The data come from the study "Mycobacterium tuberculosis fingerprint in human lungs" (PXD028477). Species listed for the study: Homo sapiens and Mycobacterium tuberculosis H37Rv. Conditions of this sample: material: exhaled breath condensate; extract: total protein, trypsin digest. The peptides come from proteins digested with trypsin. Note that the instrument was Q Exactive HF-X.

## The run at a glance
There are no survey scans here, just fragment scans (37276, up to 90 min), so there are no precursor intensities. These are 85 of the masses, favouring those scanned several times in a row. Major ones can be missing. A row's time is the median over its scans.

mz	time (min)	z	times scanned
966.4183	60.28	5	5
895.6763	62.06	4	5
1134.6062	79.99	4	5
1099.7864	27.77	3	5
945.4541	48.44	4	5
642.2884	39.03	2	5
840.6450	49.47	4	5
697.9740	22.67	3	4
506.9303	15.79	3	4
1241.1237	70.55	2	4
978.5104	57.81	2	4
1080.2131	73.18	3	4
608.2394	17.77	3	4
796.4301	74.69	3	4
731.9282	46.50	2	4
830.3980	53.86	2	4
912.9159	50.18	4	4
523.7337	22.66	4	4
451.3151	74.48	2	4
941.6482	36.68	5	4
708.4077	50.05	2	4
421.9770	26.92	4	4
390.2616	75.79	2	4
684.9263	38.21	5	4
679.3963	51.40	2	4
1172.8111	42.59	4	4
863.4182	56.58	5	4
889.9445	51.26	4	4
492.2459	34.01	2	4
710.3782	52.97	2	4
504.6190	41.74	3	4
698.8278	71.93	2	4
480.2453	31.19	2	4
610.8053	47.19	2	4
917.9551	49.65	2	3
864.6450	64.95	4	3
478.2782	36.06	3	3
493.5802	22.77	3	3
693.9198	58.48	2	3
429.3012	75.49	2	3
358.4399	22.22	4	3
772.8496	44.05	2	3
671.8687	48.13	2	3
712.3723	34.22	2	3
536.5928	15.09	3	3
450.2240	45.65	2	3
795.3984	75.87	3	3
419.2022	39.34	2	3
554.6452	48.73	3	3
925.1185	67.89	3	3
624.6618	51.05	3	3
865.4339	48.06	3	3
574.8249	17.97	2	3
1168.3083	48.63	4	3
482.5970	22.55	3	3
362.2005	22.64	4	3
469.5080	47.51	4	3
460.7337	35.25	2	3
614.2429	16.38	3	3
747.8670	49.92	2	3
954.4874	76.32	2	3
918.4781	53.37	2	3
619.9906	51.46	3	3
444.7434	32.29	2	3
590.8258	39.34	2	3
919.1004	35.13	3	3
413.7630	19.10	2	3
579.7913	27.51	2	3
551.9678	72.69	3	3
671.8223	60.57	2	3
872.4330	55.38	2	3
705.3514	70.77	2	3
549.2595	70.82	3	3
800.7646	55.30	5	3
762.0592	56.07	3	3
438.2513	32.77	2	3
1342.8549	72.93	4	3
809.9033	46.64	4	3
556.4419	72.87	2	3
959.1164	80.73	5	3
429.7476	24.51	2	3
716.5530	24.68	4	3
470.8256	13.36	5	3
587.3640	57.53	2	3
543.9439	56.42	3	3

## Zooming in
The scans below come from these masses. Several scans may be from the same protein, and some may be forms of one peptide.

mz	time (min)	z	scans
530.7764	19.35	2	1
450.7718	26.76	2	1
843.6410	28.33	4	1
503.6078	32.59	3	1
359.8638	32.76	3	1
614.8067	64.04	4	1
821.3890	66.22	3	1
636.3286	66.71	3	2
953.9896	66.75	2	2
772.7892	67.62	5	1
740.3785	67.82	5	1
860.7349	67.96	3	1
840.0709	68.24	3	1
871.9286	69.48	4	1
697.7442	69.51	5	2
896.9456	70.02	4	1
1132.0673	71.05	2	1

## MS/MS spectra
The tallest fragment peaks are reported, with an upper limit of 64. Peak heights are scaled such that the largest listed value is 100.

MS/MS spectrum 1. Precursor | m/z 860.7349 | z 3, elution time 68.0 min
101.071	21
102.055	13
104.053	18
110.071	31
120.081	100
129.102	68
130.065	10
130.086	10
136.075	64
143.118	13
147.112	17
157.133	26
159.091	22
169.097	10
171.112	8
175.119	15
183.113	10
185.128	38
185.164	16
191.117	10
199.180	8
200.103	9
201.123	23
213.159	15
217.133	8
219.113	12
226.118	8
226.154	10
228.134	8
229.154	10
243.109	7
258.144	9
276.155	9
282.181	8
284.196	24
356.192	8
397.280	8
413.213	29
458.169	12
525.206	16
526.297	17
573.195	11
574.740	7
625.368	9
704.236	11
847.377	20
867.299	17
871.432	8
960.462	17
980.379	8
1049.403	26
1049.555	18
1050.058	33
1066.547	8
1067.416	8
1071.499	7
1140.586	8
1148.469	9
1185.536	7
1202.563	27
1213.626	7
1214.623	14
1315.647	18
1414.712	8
Shortlist:
  MPC(cam)AEDYLSVVLNQLC(cys)VLHEK [strong, 90%]
Protein: Albumin (ALB, P02768)
What each peak is:
101.071	21	imm. Q
102.055	13	imm. E
104.053	18	imm. M
110.071	31	imm. H
120.081	100	none
129.102	68	y1-H2O
130.065	10	none
130.086	10	y1-NH3
136.075	64	imm. Y
143.118	13	none
147.112	17	y1
157.133	26	none
159.091	22	none
169.097	10	none
171.112	8	none
175.119	15	none
183.113	10	none
185.128	38	none
185.164	16	none
191.117	10	none
199.180	8	none
200.103	9	none
201.123	23	none
213.159	15	none
217.133	8	none
219.113	12	none
226.118	8	none
226.154	10	none
228.134	8	none
229.154	10	none
243.109	7	none
258.144	9	y2-H2O
276.155	9	y2
282.181	8	none
284.196	24	none
356.192	8	internal LNQ
397.280	8	none
413.213	29	y3
458.169	12	internal PC(cam)AE
525.206	16	none
526.297	17	y4
573.195	11	internal PC(cam)AED
574.740	7	none
625.368	9	y5
704.236	11	b6
847.377	20	y6
867.299	17	b7
871.432	8	none
960.462	17	y7
980.379	8	b8
1049.403	26	b9-H2O
1049.555	18	none
1050.058	33	none
1066.547	8	none
1067.416	8	b9
1071.499	7	y8-NH3
1140.586	8	none
1148.469	9	b10-H2O
1185.536	7	y9-NH3
1202.563	27	y9
1213.626	7	none
1214.623	14	none
1315.647	18	y10
1414.712	8	y11

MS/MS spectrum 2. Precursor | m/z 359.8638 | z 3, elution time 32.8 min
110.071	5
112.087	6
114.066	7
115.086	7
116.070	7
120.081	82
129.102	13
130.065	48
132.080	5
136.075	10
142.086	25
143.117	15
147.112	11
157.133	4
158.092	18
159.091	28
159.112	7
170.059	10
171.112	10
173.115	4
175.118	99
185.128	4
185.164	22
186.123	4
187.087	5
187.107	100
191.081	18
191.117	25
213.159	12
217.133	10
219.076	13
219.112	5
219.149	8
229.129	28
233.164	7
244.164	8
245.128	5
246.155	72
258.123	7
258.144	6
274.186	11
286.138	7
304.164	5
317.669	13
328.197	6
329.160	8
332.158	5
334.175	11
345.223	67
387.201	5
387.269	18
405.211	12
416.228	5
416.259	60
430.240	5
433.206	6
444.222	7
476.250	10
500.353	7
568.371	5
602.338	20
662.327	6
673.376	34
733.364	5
Shortlist:
  AFK(cm)AWAVAR [moderate, 75%]
  none of these [very weak, 25%]
Protein: Albumin (ALB, P02768), if the peptide is right
What each peak is:
110.071	5	none
112.087	6	imm. R-NH3
114.066	7	none
115.086	7	none
116.070	7	none
120.081	82	imm. F
129.102	13	none
130.065	48	none
132.080	5	none
136.075	10	none
142.086	25	none
143.117	15	internal AV-CO
147.112	11	none
157.133	4	none
158.092	18	y1-NH3
159.091	28	imm. W
159.112	7	none
170.059	10	none
171.112	10	internal AV
173.115	4	y3^2+
175.118	99	y1
185.128	4	none
185.164	22	none
186.123	4	none
187.087	5	none
187.107	100	none
191.081	18	none
191.117	25	a2
213.159	12	none
217.133	10	none
219.076	13	none
219.112	5	b2
219.149	8	none
229.129	28	y2-NH3
233.164	7	none
244.164	8	none
245.128	5	none
246.155	72	y2
258.123	7	internal AW
258.144	6	internal K(cm)A
274.186	11	none
286.138	7	none
304.164	5	none
317.669	13	none
328.197	6	y3-NH3
329.160	8	internal AWA
332.158	5	none
334.175	11	internal FK(cm)
345.223	67	y3
387.201	5	b3-H2O
387.269	18	none
405.211	12	b3
416.228	5	none
416.259	60	y4
430.240	5	y7^2+
433.206	6	none
444.222	7	internal K(cm)AW
476.250	10	b4
500.353	7	none
568.371	5	none
602.338	20	y5
662.327	6	b5
673.376	34	y6
733.364	5	b6

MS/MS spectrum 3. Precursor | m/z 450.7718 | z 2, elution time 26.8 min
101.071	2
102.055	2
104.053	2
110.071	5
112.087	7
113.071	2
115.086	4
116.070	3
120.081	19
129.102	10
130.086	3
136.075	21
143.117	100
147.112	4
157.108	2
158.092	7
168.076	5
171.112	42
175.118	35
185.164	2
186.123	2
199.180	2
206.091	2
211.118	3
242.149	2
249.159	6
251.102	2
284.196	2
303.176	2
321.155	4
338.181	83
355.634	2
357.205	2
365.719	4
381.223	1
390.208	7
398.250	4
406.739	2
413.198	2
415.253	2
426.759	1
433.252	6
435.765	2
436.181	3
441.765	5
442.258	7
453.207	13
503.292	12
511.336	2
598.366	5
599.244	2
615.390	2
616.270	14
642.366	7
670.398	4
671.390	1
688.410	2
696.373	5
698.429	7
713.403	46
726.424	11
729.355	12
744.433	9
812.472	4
Shortlist:
  AVARLSQR [very strong, 99%]
Protein: Albumin (ALB, P02768)
What each peak is:
101.071	2	imm. Q
102.055	2	none
104.053	2	none
110.071	5	none
112.087	7	imm. R-NH3
113.071	2	none
115.086	4	none
116.070	3	none
120.081	19	none
129.102	10	none
130.086	3	none
136.075	21	none
143.117	100	a2
147.112	4	none
157.108	2	y1-H2O
158.092	7	y1-NH3
168.076	5	none
171.112	42	b2
175.118	35	y1
185.164	2	none
186.123	2	none
199.180	2	none
206.091	2	none
211.118	3	none
242.149	2	b3
249.159	6	none
251.102	2	none
284.196	2	none
303.176	2	y2
321.155	4	none
338.181	83	none
355.634	2	none
357.205	2	y6-NH3^2+
365.719	4	y6^2+
381.223	1	b4-NH3
390.208	7	y3
398.250	4	b4
406.739	2	y7-NH3^2+
413.198	2	none
415.253	2	y7^2+
426.759	1	none
433.252	6	none
435.765	2	none
436.181	3	none
441.765	5	parent-H2O^2+
442.258	7	parent-NH3^2+
453.207	13	none
503.292	12	y4
511.336	2	b5
598.366	5	b6
599.244	2	none
615.390	2	none
616.270	14	none
642.366	7	y5-NH3
670.398	4	none
671.390	1	none
688.410	2	none
696.373	5	none
698.429	7	a7
713.403	46	y6-NH3
726.424	11	b7
729.355	12	none
744.433	9	none
812.472	4	y7-NH3

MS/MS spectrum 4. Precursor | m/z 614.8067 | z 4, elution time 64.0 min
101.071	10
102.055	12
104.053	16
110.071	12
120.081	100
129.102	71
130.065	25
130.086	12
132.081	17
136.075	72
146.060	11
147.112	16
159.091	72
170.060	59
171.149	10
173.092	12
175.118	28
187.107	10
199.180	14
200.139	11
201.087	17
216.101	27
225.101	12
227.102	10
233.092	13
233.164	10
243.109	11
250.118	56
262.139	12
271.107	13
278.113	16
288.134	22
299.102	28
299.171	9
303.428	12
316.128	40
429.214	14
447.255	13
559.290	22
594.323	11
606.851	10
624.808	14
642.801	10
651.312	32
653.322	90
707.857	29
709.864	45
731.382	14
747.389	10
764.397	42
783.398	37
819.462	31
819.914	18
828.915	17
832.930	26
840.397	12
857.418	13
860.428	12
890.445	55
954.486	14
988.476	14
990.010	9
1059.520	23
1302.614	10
Shortlist:
  NYAEAKDVFLGMFLYEYARR [very strong, 99%]
Protein: Albumin (ALB, P02768)
What each peak is:
101.071	10	none
102.055	12	imm. E
104.053	16	imm. M
110.071	12	none
120.081	100	imm. F
129.102	71	none
130.065	25	none
130.086	12	none
132.081	17	none
136.075	72	imm. Y
146.060	11	none
147.112	16	none
159.091	72	none
170.060	59	none
171.149	10	none
173.092	12	internal AE-CO
175.118	28	y1
187.107	10	none
199.180	14	none
200.139	11	internal AK
201.087	17	internal AE
216.101	27	none
225.101	12	none
227.102	10	none
233.092	13	none
233.164	10	none
243.109	11	none
250.118	56	a2
262.139	12	none
271.107	13	none
278.113	16	b2
288.134	22	none
299.102	28	none
299.171	9	none
303.428	12	none
316.128	40	none
429.214	14	y6^2+
447.255	13	none
559.290	22	y8^2+
594.323	11	none
606.851	10	none
624.808	14	y9^2+
642.801	10	none
651.312	32	none
653.322	90	y10^2+
707.857	29	none
709.864	45	y11^2+
731.382	14	none
747.389	10	none
764.397	42	none
783.398	37	y12^2+
819.462	31	none
819.914	18	none
828.915	17	none
832.930	26	y13^2+
840.397	12	y6-NH3
857.418	13	y6
860.428	12	none
890.445	55	y14^2+
954.486	14	y15^2+
988.476	14	none
990.010	9	y16^2+
1059.520	23	none
1302.614	10	none

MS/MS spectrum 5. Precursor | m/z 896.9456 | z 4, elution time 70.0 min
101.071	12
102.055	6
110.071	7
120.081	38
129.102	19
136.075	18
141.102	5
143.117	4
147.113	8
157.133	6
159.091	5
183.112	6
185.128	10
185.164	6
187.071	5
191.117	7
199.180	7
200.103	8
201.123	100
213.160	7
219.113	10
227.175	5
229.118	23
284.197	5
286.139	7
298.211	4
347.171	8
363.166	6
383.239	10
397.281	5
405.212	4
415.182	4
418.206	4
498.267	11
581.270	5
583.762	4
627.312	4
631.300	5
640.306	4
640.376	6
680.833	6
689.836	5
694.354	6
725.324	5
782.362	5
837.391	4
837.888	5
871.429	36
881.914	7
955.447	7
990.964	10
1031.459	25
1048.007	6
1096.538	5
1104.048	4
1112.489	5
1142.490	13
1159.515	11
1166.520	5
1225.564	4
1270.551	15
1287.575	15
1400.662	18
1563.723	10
Shortlist:
  DLGEENFK(hex)ALVLIAFAQYLQQC(cam)PFEDHVK [strong, 85%]
  none of these [very weak, 15%]
Protein: Albumin (ALB, P02768)
What each peak is:
101.071	12	imm. Q
102.055	6	imm. E
110.071	7	imm. H
120.081	38	imm. F
129.102	19	y1-H2O
136.075	18	imm. Y
141.102	5	none
143.117	4	none
147.113	8	y1
157.133	6	internal AL-CO
159.091	5	none
183.112	6	none
185.128	10	internal AL
185.164	6	internal LV-CO
187.071	5	internal GE
191.117	7	internal AF-CO
199.180	7	internal LI-CO
200.103	8	internal AQ
201.123	100	a2
213.160	7	internal LV
219.113	10	internal AF
227.175	5	internal LI
229.118	23	b2
284.197	5	internal ALV
286.139	7	b3
298.211	4	internal LIA
347.171	8	internal FAQ
363.166	6	internal AQY
383.239	10	y3
397.281	5	internal ALVL
405.212	4	internal QYL
415.182	4	b4
418.206	4	internal AFAQ
498.267	11	y4
581.270	5	none
583.762	4	b9^2+
627.312	4	y5
631.300	5	b10-H2O^2+
640.306	4	b10^2+
640.376	6	none
680.833	6	b11-H2O^2+
689.836	5	b11^2+
694.354	6	none
725.324	5	internal PFEDHV
782.362	5	y12^2+
837.391	4	y13-H2O^2+
837.888	5	y13-NH3^2+
871.429	36	y7
881.914	7	y14^2+
955.447	7	y15^2+
990.964	10	y16^2+
1031.459	25	y8
1048.007	6	none
1096.538	5	none
1104.048	4	y18^2+
1112.489	5	none
1142.490	13	y9-NH3
1159.515	11	y9
1166.520	5	b9
1225.564	4	none
1270.551	15	y10-NH3
1287.575	15	y10
1400.662	18	y11
1563.723	10	y12

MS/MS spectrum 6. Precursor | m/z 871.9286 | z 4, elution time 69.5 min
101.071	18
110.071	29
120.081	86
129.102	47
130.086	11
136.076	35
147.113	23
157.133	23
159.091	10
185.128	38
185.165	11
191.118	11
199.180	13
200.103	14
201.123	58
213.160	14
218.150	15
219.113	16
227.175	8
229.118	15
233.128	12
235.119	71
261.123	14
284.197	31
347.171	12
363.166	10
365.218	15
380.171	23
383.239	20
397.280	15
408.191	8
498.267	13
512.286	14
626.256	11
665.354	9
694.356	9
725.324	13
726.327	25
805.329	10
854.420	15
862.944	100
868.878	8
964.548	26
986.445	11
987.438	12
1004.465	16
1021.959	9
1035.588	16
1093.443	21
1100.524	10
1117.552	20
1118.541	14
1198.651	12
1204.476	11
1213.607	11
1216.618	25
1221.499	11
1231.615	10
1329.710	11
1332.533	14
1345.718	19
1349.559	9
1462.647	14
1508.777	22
Compared with scan 5, this peptide measures about 100.07 Da lighter. Shared peaks include scan 5's b2, y1, y3 and y4.
Shortlist:
  DLGEENFKALVLIAFAQYLQQC(cys)PFEDHVK [strong, 85%]
  none of these [very weak, 15%]
Protein: Albumin (ALB, P02768)
What each peak is:
101.071	18	imm. Q
110.071	29	imm. H
120.081	86	imm. F
129.102	47	y1-H2O
130.086	11	y1-NH3
136.076	35	imm. Y
147.113	23	y1
157.133	23	internal AL-CO
159.091	10	none
185.128	38	internal AL
185.165	11	internal LV-CO
191.118	11	internal AF-CO
199.180	13	internal LI-CO
200.103	14	internal AQ
201.123	58	a2
213.160	14	internal LV
218.150	15	none
219.113	16	internal AF
227.175	8	internal LI
229.118	15	b2
233.128	12	none
235.119	71	none
261.123	14	none
284.197	31	internal ALV
347.171	12	internal FAQ
363.166	10	internal AQY
365.218	15	none
380.171	23	none
383.239	20	y3
397.280	15	internal ALVL
408.191	8	none
498.267	13	y4
512.286	14	none
626.256	11	internal PFEDH
665.354	9	b12^2+
694.356	9	none
725.324	13	internal PFEDHV
726.327	25	none
805.329	10	b7
854.420	15	none
862.944	100	none
868.878	8	y13-NH3^2+
964.548	26	none
986.445	11	y15^2+
987.438	12	b9-NH3
1004.465	16	b9
1021.959	9	y16^2+
1035.588	16	none
1093.443	21	y8
1100.524	10	b10-NH3
1117.552	20	b10
1118.541	14	none
1198.651	12	none
1204.476	11	y9-NH3
1213.607	11	none
1216.618	25	b11
1221.499	11	y9
1231.615	10	none
1329.710	11	b12
1332.533	14	y10-NH3
1345.718	19	none
1349.559	9	y10
1462.647	14	y11
1508.777	22	none

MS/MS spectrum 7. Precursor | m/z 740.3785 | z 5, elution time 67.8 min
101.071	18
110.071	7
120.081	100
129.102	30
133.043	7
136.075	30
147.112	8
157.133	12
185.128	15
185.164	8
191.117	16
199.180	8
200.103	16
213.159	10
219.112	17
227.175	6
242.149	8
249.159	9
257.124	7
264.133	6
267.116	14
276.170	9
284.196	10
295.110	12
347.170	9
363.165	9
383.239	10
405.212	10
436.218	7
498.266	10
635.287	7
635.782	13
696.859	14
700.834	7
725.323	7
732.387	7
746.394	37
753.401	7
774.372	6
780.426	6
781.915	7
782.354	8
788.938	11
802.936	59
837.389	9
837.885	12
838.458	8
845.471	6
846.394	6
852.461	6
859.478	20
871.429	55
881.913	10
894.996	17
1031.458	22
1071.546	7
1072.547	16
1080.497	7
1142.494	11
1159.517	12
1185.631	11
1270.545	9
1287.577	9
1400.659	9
Against scan 5, this peptide measures about 113.10 Da heavier. Shared peaks include that scan's y3, y4, y7, y8, y9, y10, y11 and y14^2+. Shifted by that mass, divided by the ion's charge: that scan's b10^2+ to 696.859 (b12^2+ here), b11^2+ to 746.394 (b13^2+ here).
Shortlist:
  FKDLGEENFKALVLIAFAQYLQQC(cam)PFEDHVK [very strong, 99%]
Protein: Albumin (ALB, P02768)
What each peak is:
101.071	18	imm. Q
110.071	7	imm. H
120.081	100	imm. F
129.102	30	y1-H2O
133.043	7	imm. C(cam)
136.075	30	imm. Y
147.112	8	y1
157.133	12	internal AL-CO
185.128	15	internal AL
185.164	8	internal LV-CO
191.117	16	internal AF-CO
199.180	8	internal LI-CO
200.103	16	internal AQ
213.159	10	internal LV
219.112	17	internal AF
227.175	6	internal LI
242.149	8	internal LQ
249.159	9	none
257.124	7	internal QQ
264.133	6	none
267.116	14	none
276.170	9	b2
284.196	10	internal ALV
295.110	12	none
347.170	9	internal FAQ
363.165	9	internal AQY
383.239	10	y3
405.212	10	internal QYL
436.218	7	y7^2+
498.266	10	y4
635.287	7	y10-H2O^2+
635.782	13	y10-NH3^2+
696.859	14	b12^2+
700.834	7	y11^2+
725.323	7	internal PFEDHV
732.387	7	none
746.394	37	b13^2+
753.401	7	none
774.372	6	y6
780.426	6	none
781.915	7	none
782.354	8	none
788.938	11	none
802.936	59	b14^2+
837.389	9	y13-H2O^2+
837.885	12	y13-NH3^2+
838.458	8	none
845.471	6	none
846.394	6	y13^2+
852.461	6	none
859.478	20	b15^2+
871.429	55	y7
881.913	10	y14^2+
894.996	17	b16^2+
1031.458	22	y8
1071.546	7	none
1072.547	16	none
1080.497	7	b9
1142.494	11	y9-NH3
1159.517	12	y9
1185.631	11	none
1270.545	9	y10-NH3
1287.577	9	y10
1400.659	9	y11

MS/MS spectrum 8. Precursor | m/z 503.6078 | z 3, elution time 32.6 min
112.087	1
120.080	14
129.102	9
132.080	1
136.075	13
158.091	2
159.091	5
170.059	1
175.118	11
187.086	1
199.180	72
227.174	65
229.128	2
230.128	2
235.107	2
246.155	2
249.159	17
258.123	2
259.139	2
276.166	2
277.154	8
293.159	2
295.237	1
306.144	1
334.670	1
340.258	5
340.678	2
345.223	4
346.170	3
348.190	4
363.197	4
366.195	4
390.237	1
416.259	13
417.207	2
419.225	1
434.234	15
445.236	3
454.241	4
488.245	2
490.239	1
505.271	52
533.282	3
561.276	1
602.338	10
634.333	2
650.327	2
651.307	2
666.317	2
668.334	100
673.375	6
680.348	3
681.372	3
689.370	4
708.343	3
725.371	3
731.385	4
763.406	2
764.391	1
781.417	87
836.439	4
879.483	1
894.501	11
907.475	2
Shortlist:
  FGERAFKAWAVAR [very strong, 99%]
Protein: Albumin (ALB, P02768)
What each peak is:
112.087	1	imm. R-NH3
120.080	14	imm. F
129.102	9	none
132.080	1	none
136.075	13	none
158.091	2	y1-NH3
159.091	5	imm. W
170.059	1	none
175.118	11	y1
187.086	1	b2-H2O
199.180	72	none
227.174	65	none
229.128	2	y2-NH3
230.128	2	none
235.107	2	none
246.155	2	y2
249.159	17	none
258.123	2	none
259.139	2	none
276.166	2	none
277.154	8	none
293.159	2	y5-NH3^2+
295.237	1	none
306.144	1	a3
334.670	1	none
340.258	5	none
340.678	2	none
345.223	4	y3
346.170	3	none
348.190	4	none
363.197	4	none
366.195	4	none
390.237	1	none
416.259	13	y4
417.207	2	none
419.225	1	none
434.234	15	none
445.236	3	b8-H2O^2+
454.241	4	b8^2+
488.245	2	none
490.239	1	b4
505.271	52	none
533.282	3	a5
561.276	1	b5
602.338	10	y5
634.333	2	none
650.327	2	none
651.307	2	none
666.317	2	none
668.334	100	none
673.375	6	y6
680.348	3	a6
681.372	3	y12^2+
689.370	4	none
708.343	3	b6
725.371	3	none
731.385	4	none
763.406	2	none
764.391	1	none
781.417	87	none
836.439	4	b7
879.483	1	a8
894.501	11	none
907.475	2	b8

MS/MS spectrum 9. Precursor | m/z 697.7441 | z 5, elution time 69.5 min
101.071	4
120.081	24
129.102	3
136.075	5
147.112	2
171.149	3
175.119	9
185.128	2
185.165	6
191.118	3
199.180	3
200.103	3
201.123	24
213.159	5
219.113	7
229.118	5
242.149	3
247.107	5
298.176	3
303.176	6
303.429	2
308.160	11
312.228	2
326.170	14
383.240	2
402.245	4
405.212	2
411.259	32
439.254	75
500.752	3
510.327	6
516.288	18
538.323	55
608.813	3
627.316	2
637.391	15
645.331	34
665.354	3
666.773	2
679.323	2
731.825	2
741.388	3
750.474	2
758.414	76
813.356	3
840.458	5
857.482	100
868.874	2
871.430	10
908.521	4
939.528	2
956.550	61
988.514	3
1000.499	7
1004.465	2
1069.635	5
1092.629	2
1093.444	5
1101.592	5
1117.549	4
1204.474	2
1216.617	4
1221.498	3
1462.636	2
Shortlist:
  DLGEENFKALVLIAFAQYLQQC(cys)PFEDHVK [weak, 40%]
  none of these [weak, 60%]
Protein: Albumin (ALB, P02768), if the peptide is right
What each peak is:
101.071	4	imm. Q
120.081	24	imm. F
129.102	3	y1-H2O
136.075	5	imm. Y
147.112	2	y1
171.149	3	none
175.119	9	none
185.128	2	none
185.165	6	none
191.118	3	none
199.180	3	none
200.103	3	none
201.123	24	a2
213.159	5	none
219.113	7	none
229.118	5	b2
242.149	3	none
247.107	5	none
298.176	3	none
303.176	6	none
303.429	2	none
308.160	11	none
312.228	2	none
326.170	14	none
383.240	2	y3
402.245	4	none
405.212	2	none
411.259	32	none
439.254	75	none
500.752	3	none
510.327	6	none
516.288	18	none
538.323	55	none
608.813	3	b11^2+
627.316	2	none
637.391	15	none
645.331	34	none
665.354	3	b12^2+
666.773	2	y10-NH3^2+
679.323	2	none
731.825	2	y11^2+
741.388	3	none
750.474	2	none
758.414	76	none
813.356	3	y12^2+
840.458	5	none
857.482	100	none
868.874	2	y13-NH3^2+
871.430	10	y7
908.521	4	none
939.528	2	none
956.550	61	none
988.514	3	none
1000.499	7	none
1004.465	2	b9
1069.635	5	none
1092.629	2	none
1093.444	5	y8
1101.592	5	none
1117.549	4	b10
1204.474	2	y9-NH3
1216.617	4	b11
1221.498	3	y9
1462.636	2	y11

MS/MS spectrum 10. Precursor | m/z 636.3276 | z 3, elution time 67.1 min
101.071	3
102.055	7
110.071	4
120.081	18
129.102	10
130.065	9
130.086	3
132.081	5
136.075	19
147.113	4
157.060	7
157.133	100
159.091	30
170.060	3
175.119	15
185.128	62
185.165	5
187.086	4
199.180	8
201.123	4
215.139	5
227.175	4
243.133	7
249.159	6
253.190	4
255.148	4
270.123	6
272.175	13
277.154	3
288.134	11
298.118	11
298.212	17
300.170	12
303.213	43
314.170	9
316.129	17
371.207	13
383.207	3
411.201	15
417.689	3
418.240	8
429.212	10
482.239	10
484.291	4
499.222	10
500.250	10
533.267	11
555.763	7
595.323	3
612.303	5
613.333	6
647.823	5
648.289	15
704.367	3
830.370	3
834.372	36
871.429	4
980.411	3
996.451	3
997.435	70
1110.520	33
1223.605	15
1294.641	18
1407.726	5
Shortlist:
  ALEWLALIYWDDDKR [very strong, 99%]
Protein: Immunoglobulin heavy variable 2-5 (IGHV2-5, P01817)
What each peak is:
101.071	3	none
102.055	7	imm. E
110.071	4	none
120.081	18	none
129.102	10	none
130.065	9	none
130.086	3	none
132.081	5	none
136.075	19	imm. Y
147.113	4	none
157.060	7	none
157.133	100	a2
159.091	30	imm. W
170.060	3	none
175.119	15	y1
185.128	62	b2
185.165	5	none
187.086	4	none
199.180	8	internal LI-CO
201.123	4	none
215.139	5	internal LE-CO
227.175	4	internal LI
243.133	7	internal LE
249.159	6	internal IY-CO
253.190	4	none
255.148	4	none
270.123	6	none
272.175	13	internal WL-CO
277.154	3	internal IY
288.134	11	internal EW-CO
298.118	11	internal EW-H2O
298.212	17	internal LAL
300.170	12	internal WL
303.213	43	y2
314.170	9	b3
316.129	17	internal EW
371.207	13	internal WLA
383.207	3	none
411.201	15	internal LEW-H2O
417.689	3	y6^2+
418.240	8	y3
429.212	10	internal LEW
482.239	10	b4-H2O
484.291	4	internal WLAL
499.222	10	y7^2+
500.250	10	b4
533.267	11	y4
555.763	7	y8^2+
595.323	3	b5-H2O
612.303	5	y9^2+
613.333	6	b5
647.823	5	y10^2+
648.289	15	y5
704.367	3	y11^2+
830.370	3	none
834.372	36	y6
871.429	4	none
980.411	3	y7-NH3
996.451	3	none
997.435	70	y7
1110.520	33	y8
1223.605	15	y9
1294.641	18	y10
1407.726	5	y11

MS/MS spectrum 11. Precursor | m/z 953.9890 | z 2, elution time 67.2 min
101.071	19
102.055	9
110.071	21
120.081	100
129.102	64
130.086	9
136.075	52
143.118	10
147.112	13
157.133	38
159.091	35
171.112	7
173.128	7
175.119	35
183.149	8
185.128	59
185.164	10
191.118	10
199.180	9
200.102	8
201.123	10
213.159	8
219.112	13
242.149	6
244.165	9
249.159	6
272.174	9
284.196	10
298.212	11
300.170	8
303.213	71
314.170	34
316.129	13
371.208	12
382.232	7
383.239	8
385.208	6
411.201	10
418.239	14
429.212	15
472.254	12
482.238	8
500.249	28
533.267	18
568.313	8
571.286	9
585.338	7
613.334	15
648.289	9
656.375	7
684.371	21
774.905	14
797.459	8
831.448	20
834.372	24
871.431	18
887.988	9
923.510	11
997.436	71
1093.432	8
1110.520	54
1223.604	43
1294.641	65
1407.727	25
Same neutral mass as scan 10, at another charge and at about the same time. Recurring here: that scan's y4, y5, y6, y7, y8, y9, y10 and y11.
Shortlist:
  ALEWLALIYWDDDKR [very strong, 99%]
Protein: Immunoglobulin heavy variable 2-5 (IGHV2-5, P01817)
What each peak is:
101.071	19	none
102.055	9	imm. E
110.071	21	none
120.081	100	none
129.102	64	none
130.086	9	none
136.075	52	imm. Y
143.118	10	none
147.112	13	none
157.133	38	a2
159.091	35	imm. W
171.112	7	none
173.128	7	none
175.119	35	y1
183.149	8	none
185.128	59	b2
185.164	10	none
191.118	10	none
199.180	9	none
200.102	8	none
201.123	10	none
213.159	8	none
219.112	13	none
242.149	6	none
244.165	9	none
249.159	6	none
272.174	9	internal WL-CO
284.196	10	none
298.212	11	internal LAL
300.170	8	internal WL
303.213	71	y2
314.170	34	b3
316.129	13	internal EW
371.208	12	internal WLA
382.232	7	none
383.239	8	none
385.208	6	none
411.201	10	internal LEW-H2O
418.239	14	y3
429.212	15	internal LEW
472.254	12	a4
482.238	8	b4-H2O
500.249	28	b4
533.267	18	y4
568.313	8	none
571.286	9	none
585.338	7	a5
613.334	15	b5
648.289	9	y5
656.375	7	a6
684.371	21	b6
774.905	14	none
797.459	8	b7
831.448	20	none
834.372	24	y6
871.431	18	none
887.988	9	none
923.510	11	none
997.436	71	y7
1093.432	8	none
1110.520	54	y8
1223.604	43	y9
1294.641	65	y10
1407.727	25	y11

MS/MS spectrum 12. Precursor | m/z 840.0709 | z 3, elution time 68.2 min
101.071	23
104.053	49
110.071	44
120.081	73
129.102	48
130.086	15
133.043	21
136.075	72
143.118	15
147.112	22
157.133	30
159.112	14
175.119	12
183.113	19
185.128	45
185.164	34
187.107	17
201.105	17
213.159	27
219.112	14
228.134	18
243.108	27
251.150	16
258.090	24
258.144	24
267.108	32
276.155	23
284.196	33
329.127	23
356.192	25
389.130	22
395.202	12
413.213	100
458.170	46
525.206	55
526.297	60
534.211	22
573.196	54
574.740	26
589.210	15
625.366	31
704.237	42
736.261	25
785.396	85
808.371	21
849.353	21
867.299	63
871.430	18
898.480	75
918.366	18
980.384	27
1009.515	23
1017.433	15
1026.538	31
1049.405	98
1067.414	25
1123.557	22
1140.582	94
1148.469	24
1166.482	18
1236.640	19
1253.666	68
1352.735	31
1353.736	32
Against scan 1, the neutral mass is about 61.99 Da lighter. Shared peaks include that scan's b7, b8, b9, y1, y2, y3, y4 and y5. Shifted by that mass: scan 1's y6 to 785.396, y7 to 898.480, y9 to 1140.582, y10 to 1253.666, y11 to 1352.735.
Shortlist:
  MPC(cam)AEDYLSVVLNQLC(cam)VLHEK [moderate, 75%]
  PMC(cam)AEDYLSVVLNQLC(cam)VLHEK [very weak, 20%]
The order of two neighbouring residues is in doubt.
Protein: Albumin (ALB, P02768), if the peptide is right
What each peak is (top candidate):
101.071	23	imm. Q
104.053	49	imm. M
110.071	44	imm. H
120.081	73	none
129.102	48	y1-H2O
130.086	15	y1-NH3
133.043	21	imm. C(cam)
136.075	72	imm. Y
143.118	15	none
147.112	22	y1
157.133	30	none
159.112	14	internal SV-CO
175.119	12	none
183.113	19	none
185.128	45	none
185.164	34	internal VL-CO
187.107	17	internal SV
201.105	17	a2
213.159	27	internal VL
219.112	14	none
228.134	18	internal LN
243.108	27	internal NQ
251.150	16	internal LH
258.090	24	internal PC(cam)
258.144	24	y2-H2O
267.108	32	internal HE
276.155	23	y2
284.196	33	none
329.127	23	internal PC(cam)A
356.192	25	internal LNQ
389.130	22	b3
395.202	12	y3-H2O
413.213	100	y3
458.170	46	internal PC(cam)AE
525.206	55	none
526.297	60	y4
534.211	22	none
573.196	54	internal PC(cam)AED
574.740	26	none
589.210	15	b5
625.366	31	y5
704.237	42	b6
736.261	25	internal PC(cam)AEDY
785.396	85	y6
808.371	21	none
849.353	21	none
867.299	63	b7
871.430	18	none
898.480	75	y7
918.366	18	none
980.384	27	b8
1009.515	23	y8-NH3
1017.433	15	none
1026.538	31	y8
1049.405	98	b9-H2O
1067.414	25	b9
1123.557	22	y9-NH3
1140.582	94	y9
1148.469	24	b10-H2O
1166.482	18	b10
1236.640	19	y10-NH3
1253.666	68	y10
1352.735	31	y11
1353.736	32	y11 M+1

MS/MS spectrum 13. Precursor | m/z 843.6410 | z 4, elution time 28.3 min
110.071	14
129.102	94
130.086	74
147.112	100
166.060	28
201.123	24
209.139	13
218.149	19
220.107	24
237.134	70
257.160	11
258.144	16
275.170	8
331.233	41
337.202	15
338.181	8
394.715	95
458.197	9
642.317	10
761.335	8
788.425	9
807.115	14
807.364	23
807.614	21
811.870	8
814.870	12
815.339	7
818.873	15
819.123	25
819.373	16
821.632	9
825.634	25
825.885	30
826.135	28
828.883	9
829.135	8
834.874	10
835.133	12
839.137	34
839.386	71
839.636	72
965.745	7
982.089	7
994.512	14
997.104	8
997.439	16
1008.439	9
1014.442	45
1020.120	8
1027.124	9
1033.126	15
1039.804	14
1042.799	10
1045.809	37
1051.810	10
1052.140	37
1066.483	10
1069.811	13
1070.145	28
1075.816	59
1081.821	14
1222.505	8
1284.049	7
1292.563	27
Shortlist: unassigned

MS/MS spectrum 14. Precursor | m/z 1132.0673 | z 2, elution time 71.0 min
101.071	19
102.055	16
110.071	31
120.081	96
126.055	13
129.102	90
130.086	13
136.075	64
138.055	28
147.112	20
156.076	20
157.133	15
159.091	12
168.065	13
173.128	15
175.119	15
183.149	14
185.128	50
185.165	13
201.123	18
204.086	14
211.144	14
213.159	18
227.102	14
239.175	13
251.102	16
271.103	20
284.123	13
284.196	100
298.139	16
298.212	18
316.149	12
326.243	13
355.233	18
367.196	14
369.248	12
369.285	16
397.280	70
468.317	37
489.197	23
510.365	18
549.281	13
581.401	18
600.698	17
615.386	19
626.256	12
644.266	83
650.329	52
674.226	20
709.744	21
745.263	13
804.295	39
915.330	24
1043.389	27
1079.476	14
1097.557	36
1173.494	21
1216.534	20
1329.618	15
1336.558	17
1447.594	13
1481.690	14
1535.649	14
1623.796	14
Shortlist:
  ALVLIAFAQYLQQC(cam)PFEDH [very strong, 99%]
Protein: Albumin (ALB, P02768)
What each peak is:
101.071	19	imm. Q
102.055	16	imm. E
110.071	31	imm. H
120.081	96	imm. F
126.055	13	none
129.102	90	none
130.086	13	none
136.075	64	imm. Y
138.055	28	none
147.112	20	none
156.076	20	y1
157.133	15	a2
159.091	12	none
168.065	13	none
173.128	15	none
175.119	15	none
183.149	14	none
185.128	50	b2
185.165	13	internal LV-CO
201.123	18	none
204.086	14	none
211.144	14	none
213.159	18	internal LV
227.102	14	none
239.175	13	none
251.102	16	none
271.103	20	y2
284.123	13	none
284.196	100	b3
298.139	16	none
298.212	18	internal LIA
316.149	12	none
326.243	13	internal LVL
355.233	18	none
367.196	14	none
369.248	12	none
369.285	16	a4
397.280	70	b4
468.317	37	none
489.197	23	internal PFED
510.365	18	b5
549.281	13	none
581.401	18	b6
600.698	17	none
615.386	19	none
626.256	12	y5-H2O
644.266	83	y5
650.329	52	none
674.226	20	none
709.744	21	none
745.263	13	none
804.295	39	y6
915.330	24	y7-NH3
1043.389	27	y8-NH3
1079.476	14	none
1097.557	36	none
1173.494	21	y9
1216.534	20	none
1329.618	15	none
1336.558	17	y10
1447.594	13	y11-NH3
1481.690	14	none
1535.649	14	y12
1623.796	14	none

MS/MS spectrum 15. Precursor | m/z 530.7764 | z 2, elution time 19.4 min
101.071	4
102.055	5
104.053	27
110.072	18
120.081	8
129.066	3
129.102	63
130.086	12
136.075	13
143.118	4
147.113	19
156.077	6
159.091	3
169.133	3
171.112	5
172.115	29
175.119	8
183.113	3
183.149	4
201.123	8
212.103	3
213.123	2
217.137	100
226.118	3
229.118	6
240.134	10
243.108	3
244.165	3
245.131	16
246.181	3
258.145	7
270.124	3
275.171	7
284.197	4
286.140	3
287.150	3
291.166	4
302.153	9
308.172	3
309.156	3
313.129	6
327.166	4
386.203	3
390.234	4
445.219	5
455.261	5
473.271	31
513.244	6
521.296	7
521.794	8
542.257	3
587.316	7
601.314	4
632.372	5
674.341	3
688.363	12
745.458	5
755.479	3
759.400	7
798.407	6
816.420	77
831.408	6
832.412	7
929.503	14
Shortlist:
  MLGATNPTQK [very strong, 99%]
Protein: Complement C2 (C2, P06681)
What each peak is:
101.071	4	imm. Q
102.055	5	none
104.053	27	imm. M
110.072	18	none
120.081	8	none
129.066	3	internal GA
129.102	63	y1-H2O
130.086	12	y1-NH3
136.075	13	none
143.118	4	internal LG-CO
147.113	19	y1
156.077	6	none
159.091	3	none
169.133	3	none
171.112	5	internal LG
172.115	29	none
175.119	8	none
183.113	3	none
183.149	4	none
201.123	8	none
212.103	3	internal NP
213.123	2	none
217.137	100	a2
226.118	3	none
229.118	6	none
240.134	10	none
243.108	3	none
244.165	3	none
245.131	16	b2
246.181	3	none
258.145	7	y2-NH3
270.124	3	none
275.171	7	y2
284.197	4	none
286.140	3	none
287.150	3	none
291.166	4	none
302.153	9	b3
308.172	3	none
309.156	3	internal PTQ-H2O
313.129	6	none
327.166	4	internal PTQ
386.203	3	none
390.234	4	none
445.219	5	none
455.261	5	y4-H2O
473.271	31	y4
513.244	6	none
521.296	7	none
521.794	8	none
542.257	3	none
587.316	7	y5
601.314	4	none
632.372	5	none
674.341	3	none
688.363	12	y6
745.458	5	none
755.479	3	none
759.400	7	y7
798.407	6	y8-H2O
816.420	77	y8
831.408	6	none
832.412	7	none
929.503	14	y9

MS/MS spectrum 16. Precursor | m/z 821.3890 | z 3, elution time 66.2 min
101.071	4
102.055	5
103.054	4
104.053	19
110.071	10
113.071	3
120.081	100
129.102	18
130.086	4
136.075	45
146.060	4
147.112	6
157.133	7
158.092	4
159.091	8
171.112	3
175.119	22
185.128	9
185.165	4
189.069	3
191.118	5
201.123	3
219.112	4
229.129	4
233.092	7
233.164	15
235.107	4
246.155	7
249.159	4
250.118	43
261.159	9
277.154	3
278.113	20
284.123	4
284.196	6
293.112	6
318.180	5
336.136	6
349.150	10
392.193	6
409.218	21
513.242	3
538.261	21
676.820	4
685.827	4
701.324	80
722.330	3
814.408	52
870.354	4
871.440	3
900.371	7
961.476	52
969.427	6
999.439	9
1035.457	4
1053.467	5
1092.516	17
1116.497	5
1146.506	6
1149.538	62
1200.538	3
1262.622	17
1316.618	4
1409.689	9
Shortlist:
  NYAEAK(hex)DVFLGMFLYEYAR [strong, 90%]
Protein: Albumin (ALB, P02768)
What each peak is:
101.071	4	none
102.055	5	imm. E
103.054	4	none
104.053	19	imm. M
110.071	10	none
113.071	3	none
120.081	100	imm. F
129.102	18	none
130.086	4	none
136.075	45	imm. Y
146.060	4	none
147.112	6	none
157.133	7	none
158.092	4	y1-NH3
159.091	8	none
171.112	3	internal LG
175.119	22	y1
185.128	9	none
185.165	4	none
189.069	3	internal GM
191.118	5	none
201.123	3	none
219.112	4	none
229.129	4	y2-NH3
233.092	7	none
233.164	15	internal FL-CO
235.107	4	internal YA
246.155	7	y2
249.159	4	internal LY-CO
250.118	43	a2
261.159	9	internal FL
277.154	3	internal LY
278.113	20	b2
284.123	4	none
284.196	6	none
293.112	6	internal YE
318.180	5	internal FLG
336.136	6	internal GMF
349.150	10	b3
392.193	6	y3-NH3
409.218	21	y3
513.242	3	none
538.261	21	y4
676.820	4	b11-H2O^2+
685.827	4	b11^2+
701.324	80	y5
722.330	3	none
814.408	52	y6
870.354	4	none
871.440	3	none
900.371	7	none
961.476	52	y7
969.427	6	none
999.439	9	none
1035.457	4	b8-H2O
1053.467	5	b8
1092.516	17	y8
1116.497	5	none
1146.506	6	none
1149.538	62	y9
1200.538	3	b9
1262.622	17	y10
1316.618	4	none
1409.689	9	y11

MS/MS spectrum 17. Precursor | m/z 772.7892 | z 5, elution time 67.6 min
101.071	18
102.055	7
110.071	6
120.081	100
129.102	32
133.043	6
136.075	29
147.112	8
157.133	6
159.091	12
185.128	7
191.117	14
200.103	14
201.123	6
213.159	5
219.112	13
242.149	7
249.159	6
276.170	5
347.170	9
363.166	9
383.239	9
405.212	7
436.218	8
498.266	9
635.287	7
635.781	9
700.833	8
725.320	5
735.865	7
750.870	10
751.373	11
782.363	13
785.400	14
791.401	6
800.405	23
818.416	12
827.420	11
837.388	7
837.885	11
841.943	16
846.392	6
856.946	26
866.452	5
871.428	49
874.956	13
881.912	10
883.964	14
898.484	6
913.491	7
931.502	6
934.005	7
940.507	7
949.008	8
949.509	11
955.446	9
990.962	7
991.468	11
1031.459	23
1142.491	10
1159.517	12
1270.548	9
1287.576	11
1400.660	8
Shortlist:
  FKDLGEENFK(hex)ALVLIAFAQYLQQC(cam)PFEDHVK [weak, 45%]
  FK(hex)DLGEENFKALVLIAFAQYLQQC(cam)PFEDHVK [very weak, 35%]
  none of these [very weak, 20%]
Same sequence; the site is what is uncertain.
Protein: Albumin (ALB, P02768), if the peptide is right
What each peak is (top candidate):
101.071	18	imm. Q
102.055	7	imm. E
110.071	6	imm. H
120.081	100	imm. F
129.102	32	y1-H2O
133.043	6	imm. C(cam)
136.075	29	imm. Y
147.112	8	y1
157.133	6	internal AL-CO
159.091	12	none
185.128	7	internal AL
191.117	14	internal AF-CO
200.103	14	internal AQ
201.123	6	none
213.159	5	internal LV
219.112	13	internal AF
242.149	7	internal LQ
249.159	6	none
276.170	5	b2
347.170	9	internal FAQ
363.166	9	internal AQY
383.239	9	y3
405.212	7	internal QYL
436.218	8	y7^2+
498.266	9	y4
635.287	7	y10-H2O^2+
635.781	9	y10-NH3^2+
700.833	8	y11^2+
725.320	5	internal PFEDHV
735.865	7	none
750.870	10	none
751.373	11	none
782.363	13	y12^2+
785.400	14	none
791.401	6	none
800.405	23	none
818.416	12	b13-H2O^2+
827.420	11	b13^2+
837.388	7	y13-H2O^2+
837.885	11	y13-NH3^2+
841.943	16	none
846.392	6	y13^2+
856.946	26	none
866.452	5	none
871.428	49	y7
874.956	13	b14-H2O^2+
881.912	10	y14^2+
883.964	14	b14^2+
898.484	6	none
913.491	7	none
931.502	6	b15-H2O^2+
934.005	7	none
940.507	7	b15^2+
949.008	8	none
949.509	11	none
955.446	9	y15^2+
990.962	7	y16^2+
991.468	11	y16^2+ M+1
1031.459	23	y8
1142.491	10	y9-NH3
1159.517	12	y9
1270.548	9	y10-NH3
1287.576	11	y10
1400.660	8	y11

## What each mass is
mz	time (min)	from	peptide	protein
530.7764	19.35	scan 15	MLGATNPTQK	C2
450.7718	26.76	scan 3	AVARLSQR	ALB
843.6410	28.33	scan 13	no label	-
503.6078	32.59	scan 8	FGERAFKAWAVAR	ALB
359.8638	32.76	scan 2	AFK(cm)AWAVAR (uncertain)	ALB, if the peptide is right
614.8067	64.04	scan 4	NYAEAKDVFLGMFLYEYARR	ALB
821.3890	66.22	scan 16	NYAEAK(hex)DVFLGMFLYEYAR	ALB
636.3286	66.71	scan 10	ALEWLALIYWDDDKR	IGHV2-5
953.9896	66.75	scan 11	ALEWLALIYWDDDKR	IGHV2-5
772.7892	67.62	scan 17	FKDLGEENFK(hex)ALVLIAFAQYLQQC(cam)PFEDHVK (only a guess)	ALB, if the peptide is right
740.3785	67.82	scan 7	FKDLGEENFKALVLIAFAQYLQQC(cam)PFEDHVK	ALB
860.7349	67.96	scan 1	MPC(cam)AEDYLSVVLNQLC(cys)VLHEK	ALB
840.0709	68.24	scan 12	MPC(cam)AEDYLSVVLNQLC(cam)VLHEK (uncertain)	ALB, if the peptide is right
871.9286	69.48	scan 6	DLGEENFKALVLIAFAQYLQQC(cys)PFEDHVK	ALB
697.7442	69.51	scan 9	DLGEENFKALVLIAFAQYLQQC(cys)PFEDHVK (only a guess)	ALB, if the peptide is right
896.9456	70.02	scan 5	DLGEENFK(hex)ALVLIAFAQYLQQC(cam)PFEDHVK	ALB
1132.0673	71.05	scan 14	ALVLIAFAQYLQQC(cam)PFEDH	ALB

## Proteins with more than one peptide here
- Scans 1, 3, 4, 5, 6, 7, 8, 14 and 16: 8 peptides of Albumin (ALB, P02768). These scans cover residues 35-65, 230-246, 342-361 and 470-490 of its 609 residues. Scans 2, 9, 12 and 17 may belong here too.